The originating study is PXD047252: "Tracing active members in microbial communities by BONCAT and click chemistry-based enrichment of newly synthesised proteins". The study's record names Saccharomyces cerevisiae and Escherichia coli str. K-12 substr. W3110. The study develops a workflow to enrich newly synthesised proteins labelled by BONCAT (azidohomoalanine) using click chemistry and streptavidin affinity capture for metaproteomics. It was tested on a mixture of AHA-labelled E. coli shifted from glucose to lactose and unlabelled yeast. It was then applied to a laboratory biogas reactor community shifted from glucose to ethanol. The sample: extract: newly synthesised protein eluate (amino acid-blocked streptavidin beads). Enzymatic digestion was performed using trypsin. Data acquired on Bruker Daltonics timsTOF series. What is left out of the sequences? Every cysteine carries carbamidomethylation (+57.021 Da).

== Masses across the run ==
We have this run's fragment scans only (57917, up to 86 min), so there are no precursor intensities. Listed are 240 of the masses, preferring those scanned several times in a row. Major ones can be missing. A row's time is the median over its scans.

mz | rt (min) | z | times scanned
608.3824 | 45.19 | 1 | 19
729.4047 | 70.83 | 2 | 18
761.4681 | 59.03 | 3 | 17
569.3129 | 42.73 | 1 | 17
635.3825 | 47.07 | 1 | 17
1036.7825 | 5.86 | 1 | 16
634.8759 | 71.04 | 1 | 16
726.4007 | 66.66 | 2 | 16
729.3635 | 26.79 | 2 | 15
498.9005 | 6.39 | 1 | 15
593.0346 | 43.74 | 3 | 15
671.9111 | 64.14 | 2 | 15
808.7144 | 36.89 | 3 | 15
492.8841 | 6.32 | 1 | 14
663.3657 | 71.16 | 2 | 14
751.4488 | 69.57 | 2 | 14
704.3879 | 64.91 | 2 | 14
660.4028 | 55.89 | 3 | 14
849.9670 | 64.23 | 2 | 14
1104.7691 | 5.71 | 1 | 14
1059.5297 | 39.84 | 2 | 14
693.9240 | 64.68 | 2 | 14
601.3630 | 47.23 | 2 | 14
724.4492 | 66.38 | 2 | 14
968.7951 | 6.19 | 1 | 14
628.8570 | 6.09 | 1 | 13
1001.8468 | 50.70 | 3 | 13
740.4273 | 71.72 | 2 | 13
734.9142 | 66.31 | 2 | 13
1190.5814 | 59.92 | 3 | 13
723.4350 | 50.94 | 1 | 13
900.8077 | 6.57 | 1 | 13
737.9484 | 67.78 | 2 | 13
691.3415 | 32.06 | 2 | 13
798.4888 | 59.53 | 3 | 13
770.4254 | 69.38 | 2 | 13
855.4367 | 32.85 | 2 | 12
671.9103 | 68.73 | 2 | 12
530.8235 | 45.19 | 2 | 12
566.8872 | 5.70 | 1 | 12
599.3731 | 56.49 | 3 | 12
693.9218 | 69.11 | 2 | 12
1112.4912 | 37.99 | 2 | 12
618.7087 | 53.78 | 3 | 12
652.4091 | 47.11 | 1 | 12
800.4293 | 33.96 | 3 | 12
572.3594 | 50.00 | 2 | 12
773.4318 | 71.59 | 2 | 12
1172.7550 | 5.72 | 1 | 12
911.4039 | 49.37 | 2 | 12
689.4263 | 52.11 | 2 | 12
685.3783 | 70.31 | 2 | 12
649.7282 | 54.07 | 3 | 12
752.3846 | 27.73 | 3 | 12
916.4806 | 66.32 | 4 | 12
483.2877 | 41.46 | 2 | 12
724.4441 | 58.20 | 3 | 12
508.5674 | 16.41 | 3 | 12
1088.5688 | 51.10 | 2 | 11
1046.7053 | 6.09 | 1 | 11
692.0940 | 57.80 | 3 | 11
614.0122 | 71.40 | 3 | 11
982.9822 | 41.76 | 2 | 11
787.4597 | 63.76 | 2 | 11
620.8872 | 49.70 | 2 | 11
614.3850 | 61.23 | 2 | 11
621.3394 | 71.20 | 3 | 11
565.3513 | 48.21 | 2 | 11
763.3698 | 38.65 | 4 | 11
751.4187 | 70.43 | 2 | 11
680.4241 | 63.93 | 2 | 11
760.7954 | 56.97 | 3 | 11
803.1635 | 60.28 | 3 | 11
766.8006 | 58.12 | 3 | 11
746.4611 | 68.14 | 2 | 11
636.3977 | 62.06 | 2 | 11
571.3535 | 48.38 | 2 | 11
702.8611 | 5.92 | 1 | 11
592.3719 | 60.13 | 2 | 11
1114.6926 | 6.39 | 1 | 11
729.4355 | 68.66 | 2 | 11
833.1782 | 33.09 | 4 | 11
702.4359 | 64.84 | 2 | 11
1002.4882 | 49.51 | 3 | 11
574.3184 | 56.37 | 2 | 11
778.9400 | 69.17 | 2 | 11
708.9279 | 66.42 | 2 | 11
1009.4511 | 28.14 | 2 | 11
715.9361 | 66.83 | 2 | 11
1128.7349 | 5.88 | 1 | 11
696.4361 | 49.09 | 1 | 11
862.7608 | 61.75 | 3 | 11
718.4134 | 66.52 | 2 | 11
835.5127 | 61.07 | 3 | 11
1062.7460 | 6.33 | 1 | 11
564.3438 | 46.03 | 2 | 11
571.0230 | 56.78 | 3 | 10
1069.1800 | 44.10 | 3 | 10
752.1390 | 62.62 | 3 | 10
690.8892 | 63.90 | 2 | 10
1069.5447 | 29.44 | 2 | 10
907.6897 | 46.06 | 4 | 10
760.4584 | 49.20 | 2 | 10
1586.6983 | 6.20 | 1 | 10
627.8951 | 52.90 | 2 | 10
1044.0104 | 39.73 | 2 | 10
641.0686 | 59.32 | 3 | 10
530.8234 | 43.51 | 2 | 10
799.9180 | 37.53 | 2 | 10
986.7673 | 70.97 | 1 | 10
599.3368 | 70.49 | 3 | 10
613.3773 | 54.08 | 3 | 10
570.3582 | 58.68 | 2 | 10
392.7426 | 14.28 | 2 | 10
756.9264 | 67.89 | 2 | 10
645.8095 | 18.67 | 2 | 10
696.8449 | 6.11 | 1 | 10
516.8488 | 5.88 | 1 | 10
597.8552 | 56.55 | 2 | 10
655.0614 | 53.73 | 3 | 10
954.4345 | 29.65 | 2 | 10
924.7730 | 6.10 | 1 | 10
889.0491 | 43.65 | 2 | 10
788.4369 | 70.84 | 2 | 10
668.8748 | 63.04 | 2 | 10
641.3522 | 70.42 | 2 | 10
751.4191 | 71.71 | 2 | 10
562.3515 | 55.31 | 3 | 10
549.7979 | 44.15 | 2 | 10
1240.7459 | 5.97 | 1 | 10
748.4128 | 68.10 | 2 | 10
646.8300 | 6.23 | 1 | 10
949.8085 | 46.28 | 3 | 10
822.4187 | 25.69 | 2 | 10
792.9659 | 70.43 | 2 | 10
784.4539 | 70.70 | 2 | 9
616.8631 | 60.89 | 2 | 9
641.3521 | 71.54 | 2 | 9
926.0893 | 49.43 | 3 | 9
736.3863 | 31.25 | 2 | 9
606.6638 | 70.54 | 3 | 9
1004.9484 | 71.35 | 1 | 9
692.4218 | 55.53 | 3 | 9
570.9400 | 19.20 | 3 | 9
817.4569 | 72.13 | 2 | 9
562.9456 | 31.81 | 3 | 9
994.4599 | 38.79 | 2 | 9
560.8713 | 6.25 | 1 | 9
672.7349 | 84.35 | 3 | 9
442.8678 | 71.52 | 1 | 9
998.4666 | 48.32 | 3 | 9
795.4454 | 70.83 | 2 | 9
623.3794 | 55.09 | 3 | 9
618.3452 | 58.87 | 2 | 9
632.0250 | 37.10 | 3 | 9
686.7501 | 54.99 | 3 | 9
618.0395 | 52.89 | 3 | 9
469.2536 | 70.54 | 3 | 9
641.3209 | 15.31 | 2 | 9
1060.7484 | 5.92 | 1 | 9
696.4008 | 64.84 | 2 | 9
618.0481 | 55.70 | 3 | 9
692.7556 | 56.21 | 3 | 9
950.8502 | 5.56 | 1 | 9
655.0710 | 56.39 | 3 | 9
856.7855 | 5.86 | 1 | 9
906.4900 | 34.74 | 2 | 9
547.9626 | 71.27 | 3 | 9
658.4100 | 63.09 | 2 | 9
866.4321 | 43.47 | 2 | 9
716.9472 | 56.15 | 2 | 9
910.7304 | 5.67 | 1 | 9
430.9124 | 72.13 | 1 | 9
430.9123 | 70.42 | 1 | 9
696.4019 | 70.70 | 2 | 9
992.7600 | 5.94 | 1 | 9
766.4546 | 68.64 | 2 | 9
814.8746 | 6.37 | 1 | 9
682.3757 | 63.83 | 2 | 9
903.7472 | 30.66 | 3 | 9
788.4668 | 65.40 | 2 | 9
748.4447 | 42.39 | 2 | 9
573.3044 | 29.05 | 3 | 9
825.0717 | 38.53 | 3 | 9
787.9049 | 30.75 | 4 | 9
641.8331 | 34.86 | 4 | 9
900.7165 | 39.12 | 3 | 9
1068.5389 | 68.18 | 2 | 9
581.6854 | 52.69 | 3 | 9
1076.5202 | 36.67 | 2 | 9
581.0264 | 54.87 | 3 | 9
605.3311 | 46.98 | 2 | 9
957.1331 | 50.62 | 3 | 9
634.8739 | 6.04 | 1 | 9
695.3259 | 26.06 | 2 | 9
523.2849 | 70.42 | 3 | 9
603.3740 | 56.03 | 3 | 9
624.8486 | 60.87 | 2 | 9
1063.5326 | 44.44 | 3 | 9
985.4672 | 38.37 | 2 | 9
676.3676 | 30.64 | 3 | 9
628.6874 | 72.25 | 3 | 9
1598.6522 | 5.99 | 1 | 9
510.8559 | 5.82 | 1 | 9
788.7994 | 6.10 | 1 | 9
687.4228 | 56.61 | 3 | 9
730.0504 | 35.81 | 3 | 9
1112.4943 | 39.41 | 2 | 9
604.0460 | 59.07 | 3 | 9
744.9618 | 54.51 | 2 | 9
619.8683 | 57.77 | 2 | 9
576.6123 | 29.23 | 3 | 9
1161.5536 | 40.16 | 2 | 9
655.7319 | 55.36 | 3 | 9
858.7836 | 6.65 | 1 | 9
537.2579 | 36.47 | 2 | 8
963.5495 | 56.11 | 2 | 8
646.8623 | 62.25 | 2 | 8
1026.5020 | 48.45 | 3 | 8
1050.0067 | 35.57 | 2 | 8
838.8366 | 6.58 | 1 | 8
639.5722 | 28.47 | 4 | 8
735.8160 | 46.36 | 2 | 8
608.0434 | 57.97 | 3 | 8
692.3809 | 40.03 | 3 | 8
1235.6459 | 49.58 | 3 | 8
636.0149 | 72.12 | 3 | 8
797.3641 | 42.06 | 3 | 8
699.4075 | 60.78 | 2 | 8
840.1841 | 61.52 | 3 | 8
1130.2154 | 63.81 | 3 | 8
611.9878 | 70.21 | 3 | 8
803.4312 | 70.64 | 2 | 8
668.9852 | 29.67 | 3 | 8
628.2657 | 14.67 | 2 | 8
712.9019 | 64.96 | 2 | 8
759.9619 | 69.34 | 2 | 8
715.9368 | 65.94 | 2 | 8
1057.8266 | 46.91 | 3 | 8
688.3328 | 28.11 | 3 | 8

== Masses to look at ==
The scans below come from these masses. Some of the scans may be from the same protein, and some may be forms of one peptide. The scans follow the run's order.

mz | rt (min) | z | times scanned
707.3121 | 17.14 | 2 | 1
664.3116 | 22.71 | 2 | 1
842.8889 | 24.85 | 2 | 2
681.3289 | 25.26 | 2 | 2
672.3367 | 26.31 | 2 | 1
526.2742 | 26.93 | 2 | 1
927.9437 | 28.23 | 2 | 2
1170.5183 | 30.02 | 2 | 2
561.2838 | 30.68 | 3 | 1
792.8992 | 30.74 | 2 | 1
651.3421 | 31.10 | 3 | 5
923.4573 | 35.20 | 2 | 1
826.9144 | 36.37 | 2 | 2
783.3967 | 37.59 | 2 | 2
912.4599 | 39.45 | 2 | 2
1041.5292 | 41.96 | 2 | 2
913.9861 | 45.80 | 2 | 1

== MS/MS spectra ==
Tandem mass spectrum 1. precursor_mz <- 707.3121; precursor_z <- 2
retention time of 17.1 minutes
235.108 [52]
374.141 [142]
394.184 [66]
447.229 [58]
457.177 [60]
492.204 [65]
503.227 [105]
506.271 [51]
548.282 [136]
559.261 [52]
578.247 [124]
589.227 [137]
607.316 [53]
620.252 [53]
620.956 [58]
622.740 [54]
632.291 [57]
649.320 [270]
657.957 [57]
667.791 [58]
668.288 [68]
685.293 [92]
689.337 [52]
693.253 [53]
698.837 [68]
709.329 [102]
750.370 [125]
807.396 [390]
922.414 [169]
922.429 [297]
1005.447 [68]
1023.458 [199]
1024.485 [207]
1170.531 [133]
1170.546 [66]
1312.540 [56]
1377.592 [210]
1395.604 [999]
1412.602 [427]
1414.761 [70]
Top candidate: QDFTDGTTTNTGR [0.99]
From: Flagellar hook protein FlgE (flgE, P75937)
Annotation:
b3-NH3	374.141
y4	447.229
b4	492.204
y10-H2O++	503.227
y5	548.282
b5-H2O	589.227
y6-NH3	632.291
y6	649.320
y7	750.370
y8	807.396
y9	922.429
y10-H2O	1005.447
y10	1023.458
y11	1170.546

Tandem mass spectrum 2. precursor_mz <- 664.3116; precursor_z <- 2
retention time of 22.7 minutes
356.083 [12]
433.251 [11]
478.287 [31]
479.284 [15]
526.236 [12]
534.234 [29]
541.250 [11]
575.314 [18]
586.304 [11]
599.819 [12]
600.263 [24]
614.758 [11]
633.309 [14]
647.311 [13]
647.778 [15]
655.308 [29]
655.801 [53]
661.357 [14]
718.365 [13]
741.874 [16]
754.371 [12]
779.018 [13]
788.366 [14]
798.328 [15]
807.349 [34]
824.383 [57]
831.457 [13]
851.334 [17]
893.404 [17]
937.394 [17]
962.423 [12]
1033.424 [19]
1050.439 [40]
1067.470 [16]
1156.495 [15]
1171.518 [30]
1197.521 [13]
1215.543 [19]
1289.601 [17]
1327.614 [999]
Top candidate: LFNECADFRR [0.90]
From: Nus factor SuhB (suhB, P0ADG6)
Annotation:
y3	478.287
y8++	534.234
y4-H2O	575.314
precursor-H2O++	655.308
precursor-NH3++	655.801
y6-NH3	807.349
y6	824.383
y8-NH3	1050.439
y8	1067.470
y9-NH3	1197.521
precursor	1327.614

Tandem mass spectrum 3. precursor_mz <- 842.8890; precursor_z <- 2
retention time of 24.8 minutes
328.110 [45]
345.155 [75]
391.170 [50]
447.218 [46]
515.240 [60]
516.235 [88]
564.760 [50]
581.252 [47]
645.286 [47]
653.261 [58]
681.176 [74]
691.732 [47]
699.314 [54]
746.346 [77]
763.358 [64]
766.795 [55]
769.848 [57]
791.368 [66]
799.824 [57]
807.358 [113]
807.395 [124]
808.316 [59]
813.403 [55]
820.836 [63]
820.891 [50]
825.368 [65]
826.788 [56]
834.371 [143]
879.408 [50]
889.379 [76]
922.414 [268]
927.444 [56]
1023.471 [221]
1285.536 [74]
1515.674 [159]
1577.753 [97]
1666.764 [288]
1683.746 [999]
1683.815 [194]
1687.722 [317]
Compared with scan 1, the neutral mass is about 271.15 Da heavier. The peaks in common include that scan's y8, y9 and y10. Shifted by that mass: that scan's b4 to 763.358 (b7 here).
Top candidate: GITQDFTDGTTTNTGR [0.90]
From: Flagellar hook protein FlgE (flgE, P75937)
Annotation:
b5	515.240
b6-NH3	645.286
b7-NH3	746.346
b7	763.358
y8	807.395
precursor-NH3++	834.371
y9	922.414
y10	1023.471
y12	1285.536

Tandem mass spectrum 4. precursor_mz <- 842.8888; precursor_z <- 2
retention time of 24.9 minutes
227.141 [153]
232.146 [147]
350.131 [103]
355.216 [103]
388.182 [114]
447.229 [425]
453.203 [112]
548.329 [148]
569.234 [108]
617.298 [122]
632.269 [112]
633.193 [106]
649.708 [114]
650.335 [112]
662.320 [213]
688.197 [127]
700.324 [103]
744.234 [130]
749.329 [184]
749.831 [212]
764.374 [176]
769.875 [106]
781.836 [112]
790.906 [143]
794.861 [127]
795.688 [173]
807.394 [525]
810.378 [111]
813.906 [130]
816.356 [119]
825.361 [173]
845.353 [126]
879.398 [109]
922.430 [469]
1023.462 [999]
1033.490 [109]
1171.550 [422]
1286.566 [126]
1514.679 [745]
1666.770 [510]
The same precursor as scan 3 and at about the same time. The peaks in common include scan 3's y8, y9 and y10.
Top candidate: GITQDFTDGTTTNTGR [0.75]
From: Flagellar hook protein FlgE (flgE, P75937), if the peptide is right
Annotation:
y4	447.229
y9-NH3++	453.203
b6	662.320
y14-NH3++	749.329
y14-NH3++ isotope	749.831
y8	807.394
y9	922.430
y10	1023.462
y14	1514.679

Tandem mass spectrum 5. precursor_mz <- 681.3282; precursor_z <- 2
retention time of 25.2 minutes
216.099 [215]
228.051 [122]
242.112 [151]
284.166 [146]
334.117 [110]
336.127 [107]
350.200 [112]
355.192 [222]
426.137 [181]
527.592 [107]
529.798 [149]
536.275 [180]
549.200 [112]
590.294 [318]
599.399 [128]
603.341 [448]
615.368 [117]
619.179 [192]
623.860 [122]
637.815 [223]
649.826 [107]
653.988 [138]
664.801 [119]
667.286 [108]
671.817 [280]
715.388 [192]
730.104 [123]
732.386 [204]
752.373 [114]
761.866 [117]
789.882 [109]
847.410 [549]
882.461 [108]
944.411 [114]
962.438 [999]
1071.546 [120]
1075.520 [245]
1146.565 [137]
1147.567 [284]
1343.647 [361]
Top candidate: TNALDDESVIER [0.99]
From: PTS system mannitol-specific EIICBA component (mtlA, P00550)
Annotation:
b2	216.099
y5	603.341
y6	732.386
y7	847.410
y8	962.438
y9	1075.520
y10	1146.565

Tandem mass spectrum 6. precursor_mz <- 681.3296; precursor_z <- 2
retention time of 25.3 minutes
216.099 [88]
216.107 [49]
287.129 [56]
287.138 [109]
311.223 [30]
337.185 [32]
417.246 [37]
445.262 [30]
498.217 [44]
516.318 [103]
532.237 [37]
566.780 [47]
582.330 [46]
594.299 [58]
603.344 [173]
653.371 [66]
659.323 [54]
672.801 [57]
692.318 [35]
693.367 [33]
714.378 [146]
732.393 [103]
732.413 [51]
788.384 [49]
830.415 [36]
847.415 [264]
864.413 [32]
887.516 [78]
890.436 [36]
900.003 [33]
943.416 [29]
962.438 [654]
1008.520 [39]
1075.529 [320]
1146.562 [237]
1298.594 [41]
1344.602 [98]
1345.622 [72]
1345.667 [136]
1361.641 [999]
Same precursor as scan 5 and at about the same time. The peaks in common include scan 5's b2, y5, y6, y7, y8, y9 and y10.
Top candidate: TNALDDESVIER [0.99]
From: PTS system mannitol-specific EIICBA component (mtlA, P00550)
Annotation:
b2	216.099
b3	287.138
y3	417.246
b5-NH3	498.217
y4	516.318
y5	603.344
y6-H2O	714.378
y6	732.393
y7	847.415
y8	962.438
y9	1075.529
y10	1146.562

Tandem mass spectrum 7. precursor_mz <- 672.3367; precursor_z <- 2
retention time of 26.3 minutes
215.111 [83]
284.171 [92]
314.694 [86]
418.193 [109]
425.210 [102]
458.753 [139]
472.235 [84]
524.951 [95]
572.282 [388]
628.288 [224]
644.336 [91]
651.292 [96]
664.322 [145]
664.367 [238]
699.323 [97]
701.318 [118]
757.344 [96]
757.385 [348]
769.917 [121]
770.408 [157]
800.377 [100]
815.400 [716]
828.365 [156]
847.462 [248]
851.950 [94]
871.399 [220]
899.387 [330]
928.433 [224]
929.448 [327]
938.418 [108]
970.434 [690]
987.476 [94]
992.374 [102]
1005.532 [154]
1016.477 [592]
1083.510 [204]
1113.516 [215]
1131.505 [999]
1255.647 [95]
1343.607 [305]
Top candidate: LVDSNGSVFYSR [0.90]
From: Flagellar hook protein FlgE (flgE, P75937)
Annotation:
y3	425.210
y4	572.282
y7	815.400
y8	929.448
y9	1016.477
y10	1131.505

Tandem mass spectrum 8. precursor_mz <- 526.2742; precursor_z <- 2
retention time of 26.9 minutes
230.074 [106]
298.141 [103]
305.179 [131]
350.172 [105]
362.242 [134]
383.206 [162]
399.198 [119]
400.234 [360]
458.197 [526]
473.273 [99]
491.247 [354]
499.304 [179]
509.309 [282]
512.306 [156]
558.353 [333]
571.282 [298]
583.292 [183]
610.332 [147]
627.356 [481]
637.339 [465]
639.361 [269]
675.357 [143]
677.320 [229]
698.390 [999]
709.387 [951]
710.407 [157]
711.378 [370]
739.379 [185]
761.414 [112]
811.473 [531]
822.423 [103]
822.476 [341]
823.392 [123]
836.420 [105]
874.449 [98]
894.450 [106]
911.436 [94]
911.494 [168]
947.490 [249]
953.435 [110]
Top candidate: DNLAEFSKK [0.95]
From: D-galactose/methyl-galactoside binding periplasmic protein MglB (mglB, P0AEE5)
Annotation:
b2	230.074
y3	362.242
y4	509.309
y6	709.387
y7	822.476

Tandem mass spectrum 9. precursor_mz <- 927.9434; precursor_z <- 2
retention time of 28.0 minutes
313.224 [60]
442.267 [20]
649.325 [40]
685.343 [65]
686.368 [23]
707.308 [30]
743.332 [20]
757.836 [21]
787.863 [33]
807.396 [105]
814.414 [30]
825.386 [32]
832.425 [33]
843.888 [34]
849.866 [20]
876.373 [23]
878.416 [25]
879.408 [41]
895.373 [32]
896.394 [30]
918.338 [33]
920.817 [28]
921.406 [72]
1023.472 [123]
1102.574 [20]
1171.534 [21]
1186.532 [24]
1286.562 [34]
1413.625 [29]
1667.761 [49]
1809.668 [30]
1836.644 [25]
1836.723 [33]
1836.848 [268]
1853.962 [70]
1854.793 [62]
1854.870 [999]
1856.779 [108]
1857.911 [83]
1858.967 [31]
Compared with scan 3, this peptide measures about 170.11 Da heavier. The peaks in common include that scan's y8 and y10. Shifted by that mass: scan 3's b5 to 685.343 (b7 here).
Top candidate: VAGITQDFTDGTTTNTGR [0.90]
From: Flagellar hook protein FlgE (flgE, P75937)
Annotation:
b5	442.267
y6	649.325
b7	685.343
y13++	707.308
y14++	757.836
y8	807.396
b8-H2O	814.414
b8	832.425
y17++	878.416
y10	1023.472
y13	1413.625
y16-NH3	1667.761

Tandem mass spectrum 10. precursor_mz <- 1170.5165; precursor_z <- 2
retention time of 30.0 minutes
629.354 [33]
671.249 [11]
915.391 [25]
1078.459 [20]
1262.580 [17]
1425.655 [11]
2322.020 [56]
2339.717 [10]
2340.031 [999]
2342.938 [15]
Top candidate: TGDNNWQVYTQDSSDPNSIAK [0.60]
From: Flagellar hook protein FlgE (flgE, P75937), if the peptide is right
Annotation:
y6	629.354
b6-NH3	671.249
b8	915.391
b9	1078.459
y12	1262.580
y13	1425.655
precursor	2340.031

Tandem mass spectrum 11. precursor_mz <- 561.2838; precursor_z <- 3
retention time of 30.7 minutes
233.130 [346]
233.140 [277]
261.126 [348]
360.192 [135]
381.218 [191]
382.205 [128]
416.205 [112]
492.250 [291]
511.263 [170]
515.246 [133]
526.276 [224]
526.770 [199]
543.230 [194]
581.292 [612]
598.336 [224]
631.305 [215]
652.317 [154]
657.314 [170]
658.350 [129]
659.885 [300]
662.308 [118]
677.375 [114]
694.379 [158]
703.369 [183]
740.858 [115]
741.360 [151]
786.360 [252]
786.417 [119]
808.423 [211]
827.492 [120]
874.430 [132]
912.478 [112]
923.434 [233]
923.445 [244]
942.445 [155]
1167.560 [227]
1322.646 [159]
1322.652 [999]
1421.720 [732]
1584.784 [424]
Top candidate: PYVGVDKDNLAEFSK [0.99]
From: D-galactose/methyl-galactoside binding periplasmic protein MglB (mglB, P0AEE5)
Annotation:
a2	233.130
b2	261.126
b3	360.192
y3	381.218
y4-H2O	492.250
y9++	526.276
y5	581.292
b6	631.305
y6	694.379
y7	808.423
b8	874.430
y8	923.445
y12	1322.652
y13	1421.720
y14	1584.784

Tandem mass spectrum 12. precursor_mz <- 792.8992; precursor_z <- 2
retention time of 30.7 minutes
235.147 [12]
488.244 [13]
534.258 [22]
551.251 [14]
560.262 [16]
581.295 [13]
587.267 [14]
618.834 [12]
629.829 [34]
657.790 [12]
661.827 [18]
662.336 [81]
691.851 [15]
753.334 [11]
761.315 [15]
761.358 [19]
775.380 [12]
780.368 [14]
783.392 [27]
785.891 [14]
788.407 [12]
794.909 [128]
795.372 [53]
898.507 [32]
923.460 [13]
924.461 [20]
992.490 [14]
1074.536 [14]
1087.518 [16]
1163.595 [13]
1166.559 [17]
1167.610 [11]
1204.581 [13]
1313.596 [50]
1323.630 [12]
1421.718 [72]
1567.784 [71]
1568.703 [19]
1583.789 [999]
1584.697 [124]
Against scan 11, this peptide measures about 97.05 Da lighter. Shared peaks include scan 11's y5, y8 and y13. Shifted by that mass: scan 11's b6 to 534.258 (b5 here).
Top candidate: YVGVDKDNLAEFSK [0.90]
From: D-galactose/methyl-galactoside binding periplasmic protein MglB (mglB, P0AEE5)
Annotation:
a2	235.147
b5	534.258
y5	581.295
y12++	661.827
y8	923.460
y10	1166.559
b11	1204.581
y13	1421.718

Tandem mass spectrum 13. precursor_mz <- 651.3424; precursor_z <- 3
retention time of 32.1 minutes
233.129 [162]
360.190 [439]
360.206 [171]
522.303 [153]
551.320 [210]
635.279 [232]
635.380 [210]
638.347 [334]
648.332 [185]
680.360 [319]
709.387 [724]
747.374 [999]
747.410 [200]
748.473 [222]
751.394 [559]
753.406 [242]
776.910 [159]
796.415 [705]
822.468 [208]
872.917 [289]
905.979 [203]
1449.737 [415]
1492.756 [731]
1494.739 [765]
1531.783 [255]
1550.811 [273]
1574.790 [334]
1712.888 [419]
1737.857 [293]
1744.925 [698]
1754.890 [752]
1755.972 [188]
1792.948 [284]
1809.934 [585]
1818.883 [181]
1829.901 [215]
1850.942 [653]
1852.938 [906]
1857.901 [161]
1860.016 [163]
Top candidate: VPYVGVDK(+43.01)DNLAEFSKK [0.35]
From: D-galactose/methyl-galactoside binding periplasmic protein MglB (mglB, P0AEE5), if the peptide is right
Annotation:
b3	360.190
y5	638.347
y6	709.387
y13++	747.374
y7	822.468
y15-H2O	1737.857
y16	1852.938

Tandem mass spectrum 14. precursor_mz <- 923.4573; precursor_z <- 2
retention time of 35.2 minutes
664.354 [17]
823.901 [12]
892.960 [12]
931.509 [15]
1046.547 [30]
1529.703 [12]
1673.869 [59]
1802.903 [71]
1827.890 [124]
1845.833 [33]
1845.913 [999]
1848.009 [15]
Top candidate: no confident match

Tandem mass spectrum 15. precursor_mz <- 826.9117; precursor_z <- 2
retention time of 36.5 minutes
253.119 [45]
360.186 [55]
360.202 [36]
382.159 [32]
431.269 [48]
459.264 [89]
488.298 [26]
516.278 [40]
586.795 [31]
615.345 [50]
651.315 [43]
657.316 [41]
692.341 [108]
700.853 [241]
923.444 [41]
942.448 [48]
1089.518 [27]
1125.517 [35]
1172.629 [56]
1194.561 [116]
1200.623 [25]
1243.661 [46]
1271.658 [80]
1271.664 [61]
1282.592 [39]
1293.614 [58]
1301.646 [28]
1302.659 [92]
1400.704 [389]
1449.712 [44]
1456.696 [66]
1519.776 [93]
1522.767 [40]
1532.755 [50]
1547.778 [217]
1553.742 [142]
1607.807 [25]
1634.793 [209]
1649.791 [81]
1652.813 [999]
Top candidate: VPYVGVDKDNLAEFS [0.99]
From: D-galactose/methyl-galactoside binding periplasmic protein MglB (mglB, P0AEE5)
Annotation:
y2	253.119
b3	360.186
y3	382.159
b4	459.264
b5	516.278
b6	615.345
b13-NH3++	692.341
b13++	700.853
y8	923.444
a11	1172.629
y11	1194.561
b11	1200.623
a12	1243.661
b12	1271.664
y12	1293.614
b13	1400.704
y13	1456.696
a14	1519.776
b14	1547.778
y14	1553.742
precursor	1652.813

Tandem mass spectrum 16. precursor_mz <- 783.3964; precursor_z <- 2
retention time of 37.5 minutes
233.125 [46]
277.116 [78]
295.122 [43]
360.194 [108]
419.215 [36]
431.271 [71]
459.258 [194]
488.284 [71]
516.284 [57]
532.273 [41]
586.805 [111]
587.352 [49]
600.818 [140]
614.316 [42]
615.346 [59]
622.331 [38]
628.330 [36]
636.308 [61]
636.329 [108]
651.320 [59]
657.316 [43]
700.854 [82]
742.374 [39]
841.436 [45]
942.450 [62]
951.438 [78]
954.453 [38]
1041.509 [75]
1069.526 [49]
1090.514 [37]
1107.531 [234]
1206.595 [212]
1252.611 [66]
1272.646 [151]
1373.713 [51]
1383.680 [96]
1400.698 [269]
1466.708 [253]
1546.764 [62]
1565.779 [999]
Against scan 15, the neutral mass is about 87.03 Da lighter. The peaks in common include scan 15's b3, b4, b5, b6, b13 and b13++. Shifted by that mass: that scan's y11 to 1107.531 (y10 here), y12 to 1206.595 (y11 here), y14 to 1466.708 (y13 here).
Top candidate: VPYVGVDKDNLAEF [0.99]
From: D-galactose/methyl-galactoside binding periplasmic protein MglB (mglB, P0AEE5)
Annotation:
y2-H2O	277.116
b3	360.194
b4	459.258
a5	488.284
b5	516.284
a6	587.352
b11++	600.818
b6	615.346
b12++	636.329
b13++	700.854
b8-NH3	841.436
y8	951.438
b10-H2O	1069.526
y10-NH3	1090.514
y10	1107.531
y11	1206.595
b13-NH3	1383.680
b13	1400.698
y13	1466.708
precursor	1565.779

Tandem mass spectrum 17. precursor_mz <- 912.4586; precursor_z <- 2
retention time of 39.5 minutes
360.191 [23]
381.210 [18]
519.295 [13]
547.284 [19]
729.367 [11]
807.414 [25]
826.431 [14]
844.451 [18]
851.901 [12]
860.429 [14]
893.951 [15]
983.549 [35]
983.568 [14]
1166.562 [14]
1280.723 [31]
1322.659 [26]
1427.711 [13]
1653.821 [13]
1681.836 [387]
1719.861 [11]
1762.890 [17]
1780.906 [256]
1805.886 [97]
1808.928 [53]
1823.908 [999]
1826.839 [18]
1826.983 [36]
Top candidate: (+43.01)-VPYVGVDKDNLAEFSK [0.35]
From: D-galactose/methyl-galactoside binding periplasmic protein MglB (mglB, P0AEE5), if the peptide is right
Annotation:
int. PYV	360.191
y3	381.210
y10	1166.562
y12	1322.659
y15	1681.836
precursor	1823.908

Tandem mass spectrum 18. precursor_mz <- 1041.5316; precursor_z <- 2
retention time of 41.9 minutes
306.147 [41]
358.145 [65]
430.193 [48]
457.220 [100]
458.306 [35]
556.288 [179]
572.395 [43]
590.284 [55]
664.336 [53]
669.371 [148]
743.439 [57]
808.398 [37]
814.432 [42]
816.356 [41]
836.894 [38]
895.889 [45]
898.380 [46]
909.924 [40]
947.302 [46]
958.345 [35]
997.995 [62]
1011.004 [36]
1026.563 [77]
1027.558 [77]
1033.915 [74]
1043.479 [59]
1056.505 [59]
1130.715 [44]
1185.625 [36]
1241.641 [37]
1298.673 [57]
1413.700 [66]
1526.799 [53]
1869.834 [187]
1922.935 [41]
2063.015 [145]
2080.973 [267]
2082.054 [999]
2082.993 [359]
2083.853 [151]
Top candidate: GNWVVIDGGSAPENDIVAIR [0.90]
From: Hydrogenase 3 maturation protease (hycI, P0AEW0)
Annotation:
b3	358.145
b4	457.220
y4	458.306
b5	556.288
b6	669.371
y9	1026.563
y9 isotope	1027.558
b11	1056.505
y12	1241.641
y13	1298.673
y14	1413.700
y15	1526.799
precursor	2082.054

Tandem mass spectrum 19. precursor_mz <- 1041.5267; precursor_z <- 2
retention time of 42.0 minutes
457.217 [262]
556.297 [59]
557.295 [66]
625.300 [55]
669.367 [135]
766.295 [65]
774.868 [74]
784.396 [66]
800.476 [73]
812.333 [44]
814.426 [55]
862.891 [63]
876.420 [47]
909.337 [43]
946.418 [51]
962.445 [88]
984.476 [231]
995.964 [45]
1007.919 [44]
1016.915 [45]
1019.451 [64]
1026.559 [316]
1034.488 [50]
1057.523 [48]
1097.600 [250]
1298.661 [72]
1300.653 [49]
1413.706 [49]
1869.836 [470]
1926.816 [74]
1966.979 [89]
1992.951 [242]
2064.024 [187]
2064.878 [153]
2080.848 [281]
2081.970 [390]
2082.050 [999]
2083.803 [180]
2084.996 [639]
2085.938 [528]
Same precursor as scan 18 and at about the same time. The peaks in common include scan 18's b4, b5, b6, y9, y13 and y14.
Top candidate: GNWVVIDGGSAPENDIVAIR [0.90]
From: Hydrogenase 3 maturation protease (hycI, P0AEW0)
Annotation:
b4	457.217
b5	556.297
b6	669.367
b7	784.396
y7	800.476
y9	1026.559
y10	1097.600
y13	1298.661
y14	1413.706

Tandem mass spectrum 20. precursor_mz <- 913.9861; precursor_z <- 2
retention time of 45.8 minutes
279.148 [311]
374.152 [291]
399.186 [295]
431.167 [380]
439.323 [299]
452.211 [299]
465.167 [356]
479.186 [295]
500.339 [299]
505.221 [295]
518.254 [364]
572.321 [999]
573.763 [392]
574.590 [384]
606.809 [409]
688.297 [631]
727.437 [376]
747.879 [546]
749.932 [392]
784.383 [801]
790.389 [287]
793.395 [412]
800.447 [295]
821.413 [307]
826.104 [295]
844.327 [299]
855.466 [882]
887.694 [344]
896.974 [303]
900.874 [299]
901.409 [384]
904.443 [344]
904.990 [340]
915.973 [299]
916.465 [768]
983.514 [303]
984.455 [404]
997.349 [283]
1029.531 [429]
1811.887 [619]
Top candidate: LLIVDATDMGLNPGEIR [0.60]
From: Hydrogenase 3 maturation protease (hycI, P0AEW0), if the peptide is right
Annotation:
b4	439.323
y8	855.466
precursor-H2O++	904.990
b10	1029.531

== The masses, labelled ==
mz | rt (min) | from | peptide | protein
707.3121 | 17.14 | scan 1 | QDFTDGTTTNTGR | flgE
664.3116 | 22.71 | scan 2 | LFNECADFRR | suhB
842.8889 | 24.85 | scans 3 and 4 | GITQDFTDGTTTNTGR | flgE
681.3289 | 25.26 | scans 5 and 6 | TNALDDESVIER | mtlA
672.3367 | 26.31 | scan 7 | LVDSNGSVFYSR | flgE
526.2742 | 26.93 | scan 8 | DNLAEFSKK | mglB
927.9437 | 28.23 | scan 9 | VAGITQDFTDGTTTNTGR | flgE
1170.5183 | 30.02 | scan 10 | TGDNNWQVYTQDSSDPNSIAK (uncertain) | flgE, if the peptide is right
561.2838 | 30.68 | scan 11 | PYVGVDKDNLAEFSK | mglB
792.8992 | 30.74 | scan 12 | YVGVDKDNLAEFSK | mglB
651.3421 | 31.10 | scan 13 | VPYVGVDK(+43.01)DNLAEFSKK (only a guess) | mglB, if the peptide is right
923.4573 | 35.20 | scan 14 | not assigned | -
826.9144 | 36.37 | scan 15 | VPYVGVDKDNLAEFS | mglB
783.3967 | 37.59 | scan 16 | VPYVGVDKDNLAEF | mglB
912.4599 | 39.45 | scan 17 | (+43.01)-VPYVGVDKDNLAEFSK (only a guess) | mglB, if the peptide is right
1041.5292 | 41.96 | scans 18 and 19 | GNWVVIDGGSAPENDIVAIR | hycI
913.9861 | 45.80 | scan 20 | LLIVDATDMGLNPGEIR (uncertain) | hycI, if the peptide is right

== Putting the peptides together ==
- Scans 1, 3, 7 and 9: 4 peptides of Flagellar hook protein FlgE (flgE, P75937). These scans cover residues 54-71 and 85-96 of its 402 residues. Scans 4 and 10 may belong here too.
- Scans 8, 11, 12, 15 and 16: 5 peptides of D-galactose/methyl-galactoside binding periplasmic protein MglB (mglB, P0AEE5). These scans cover residues 316-332 of its 332 residues. Scans 13 and 17 may belong here too.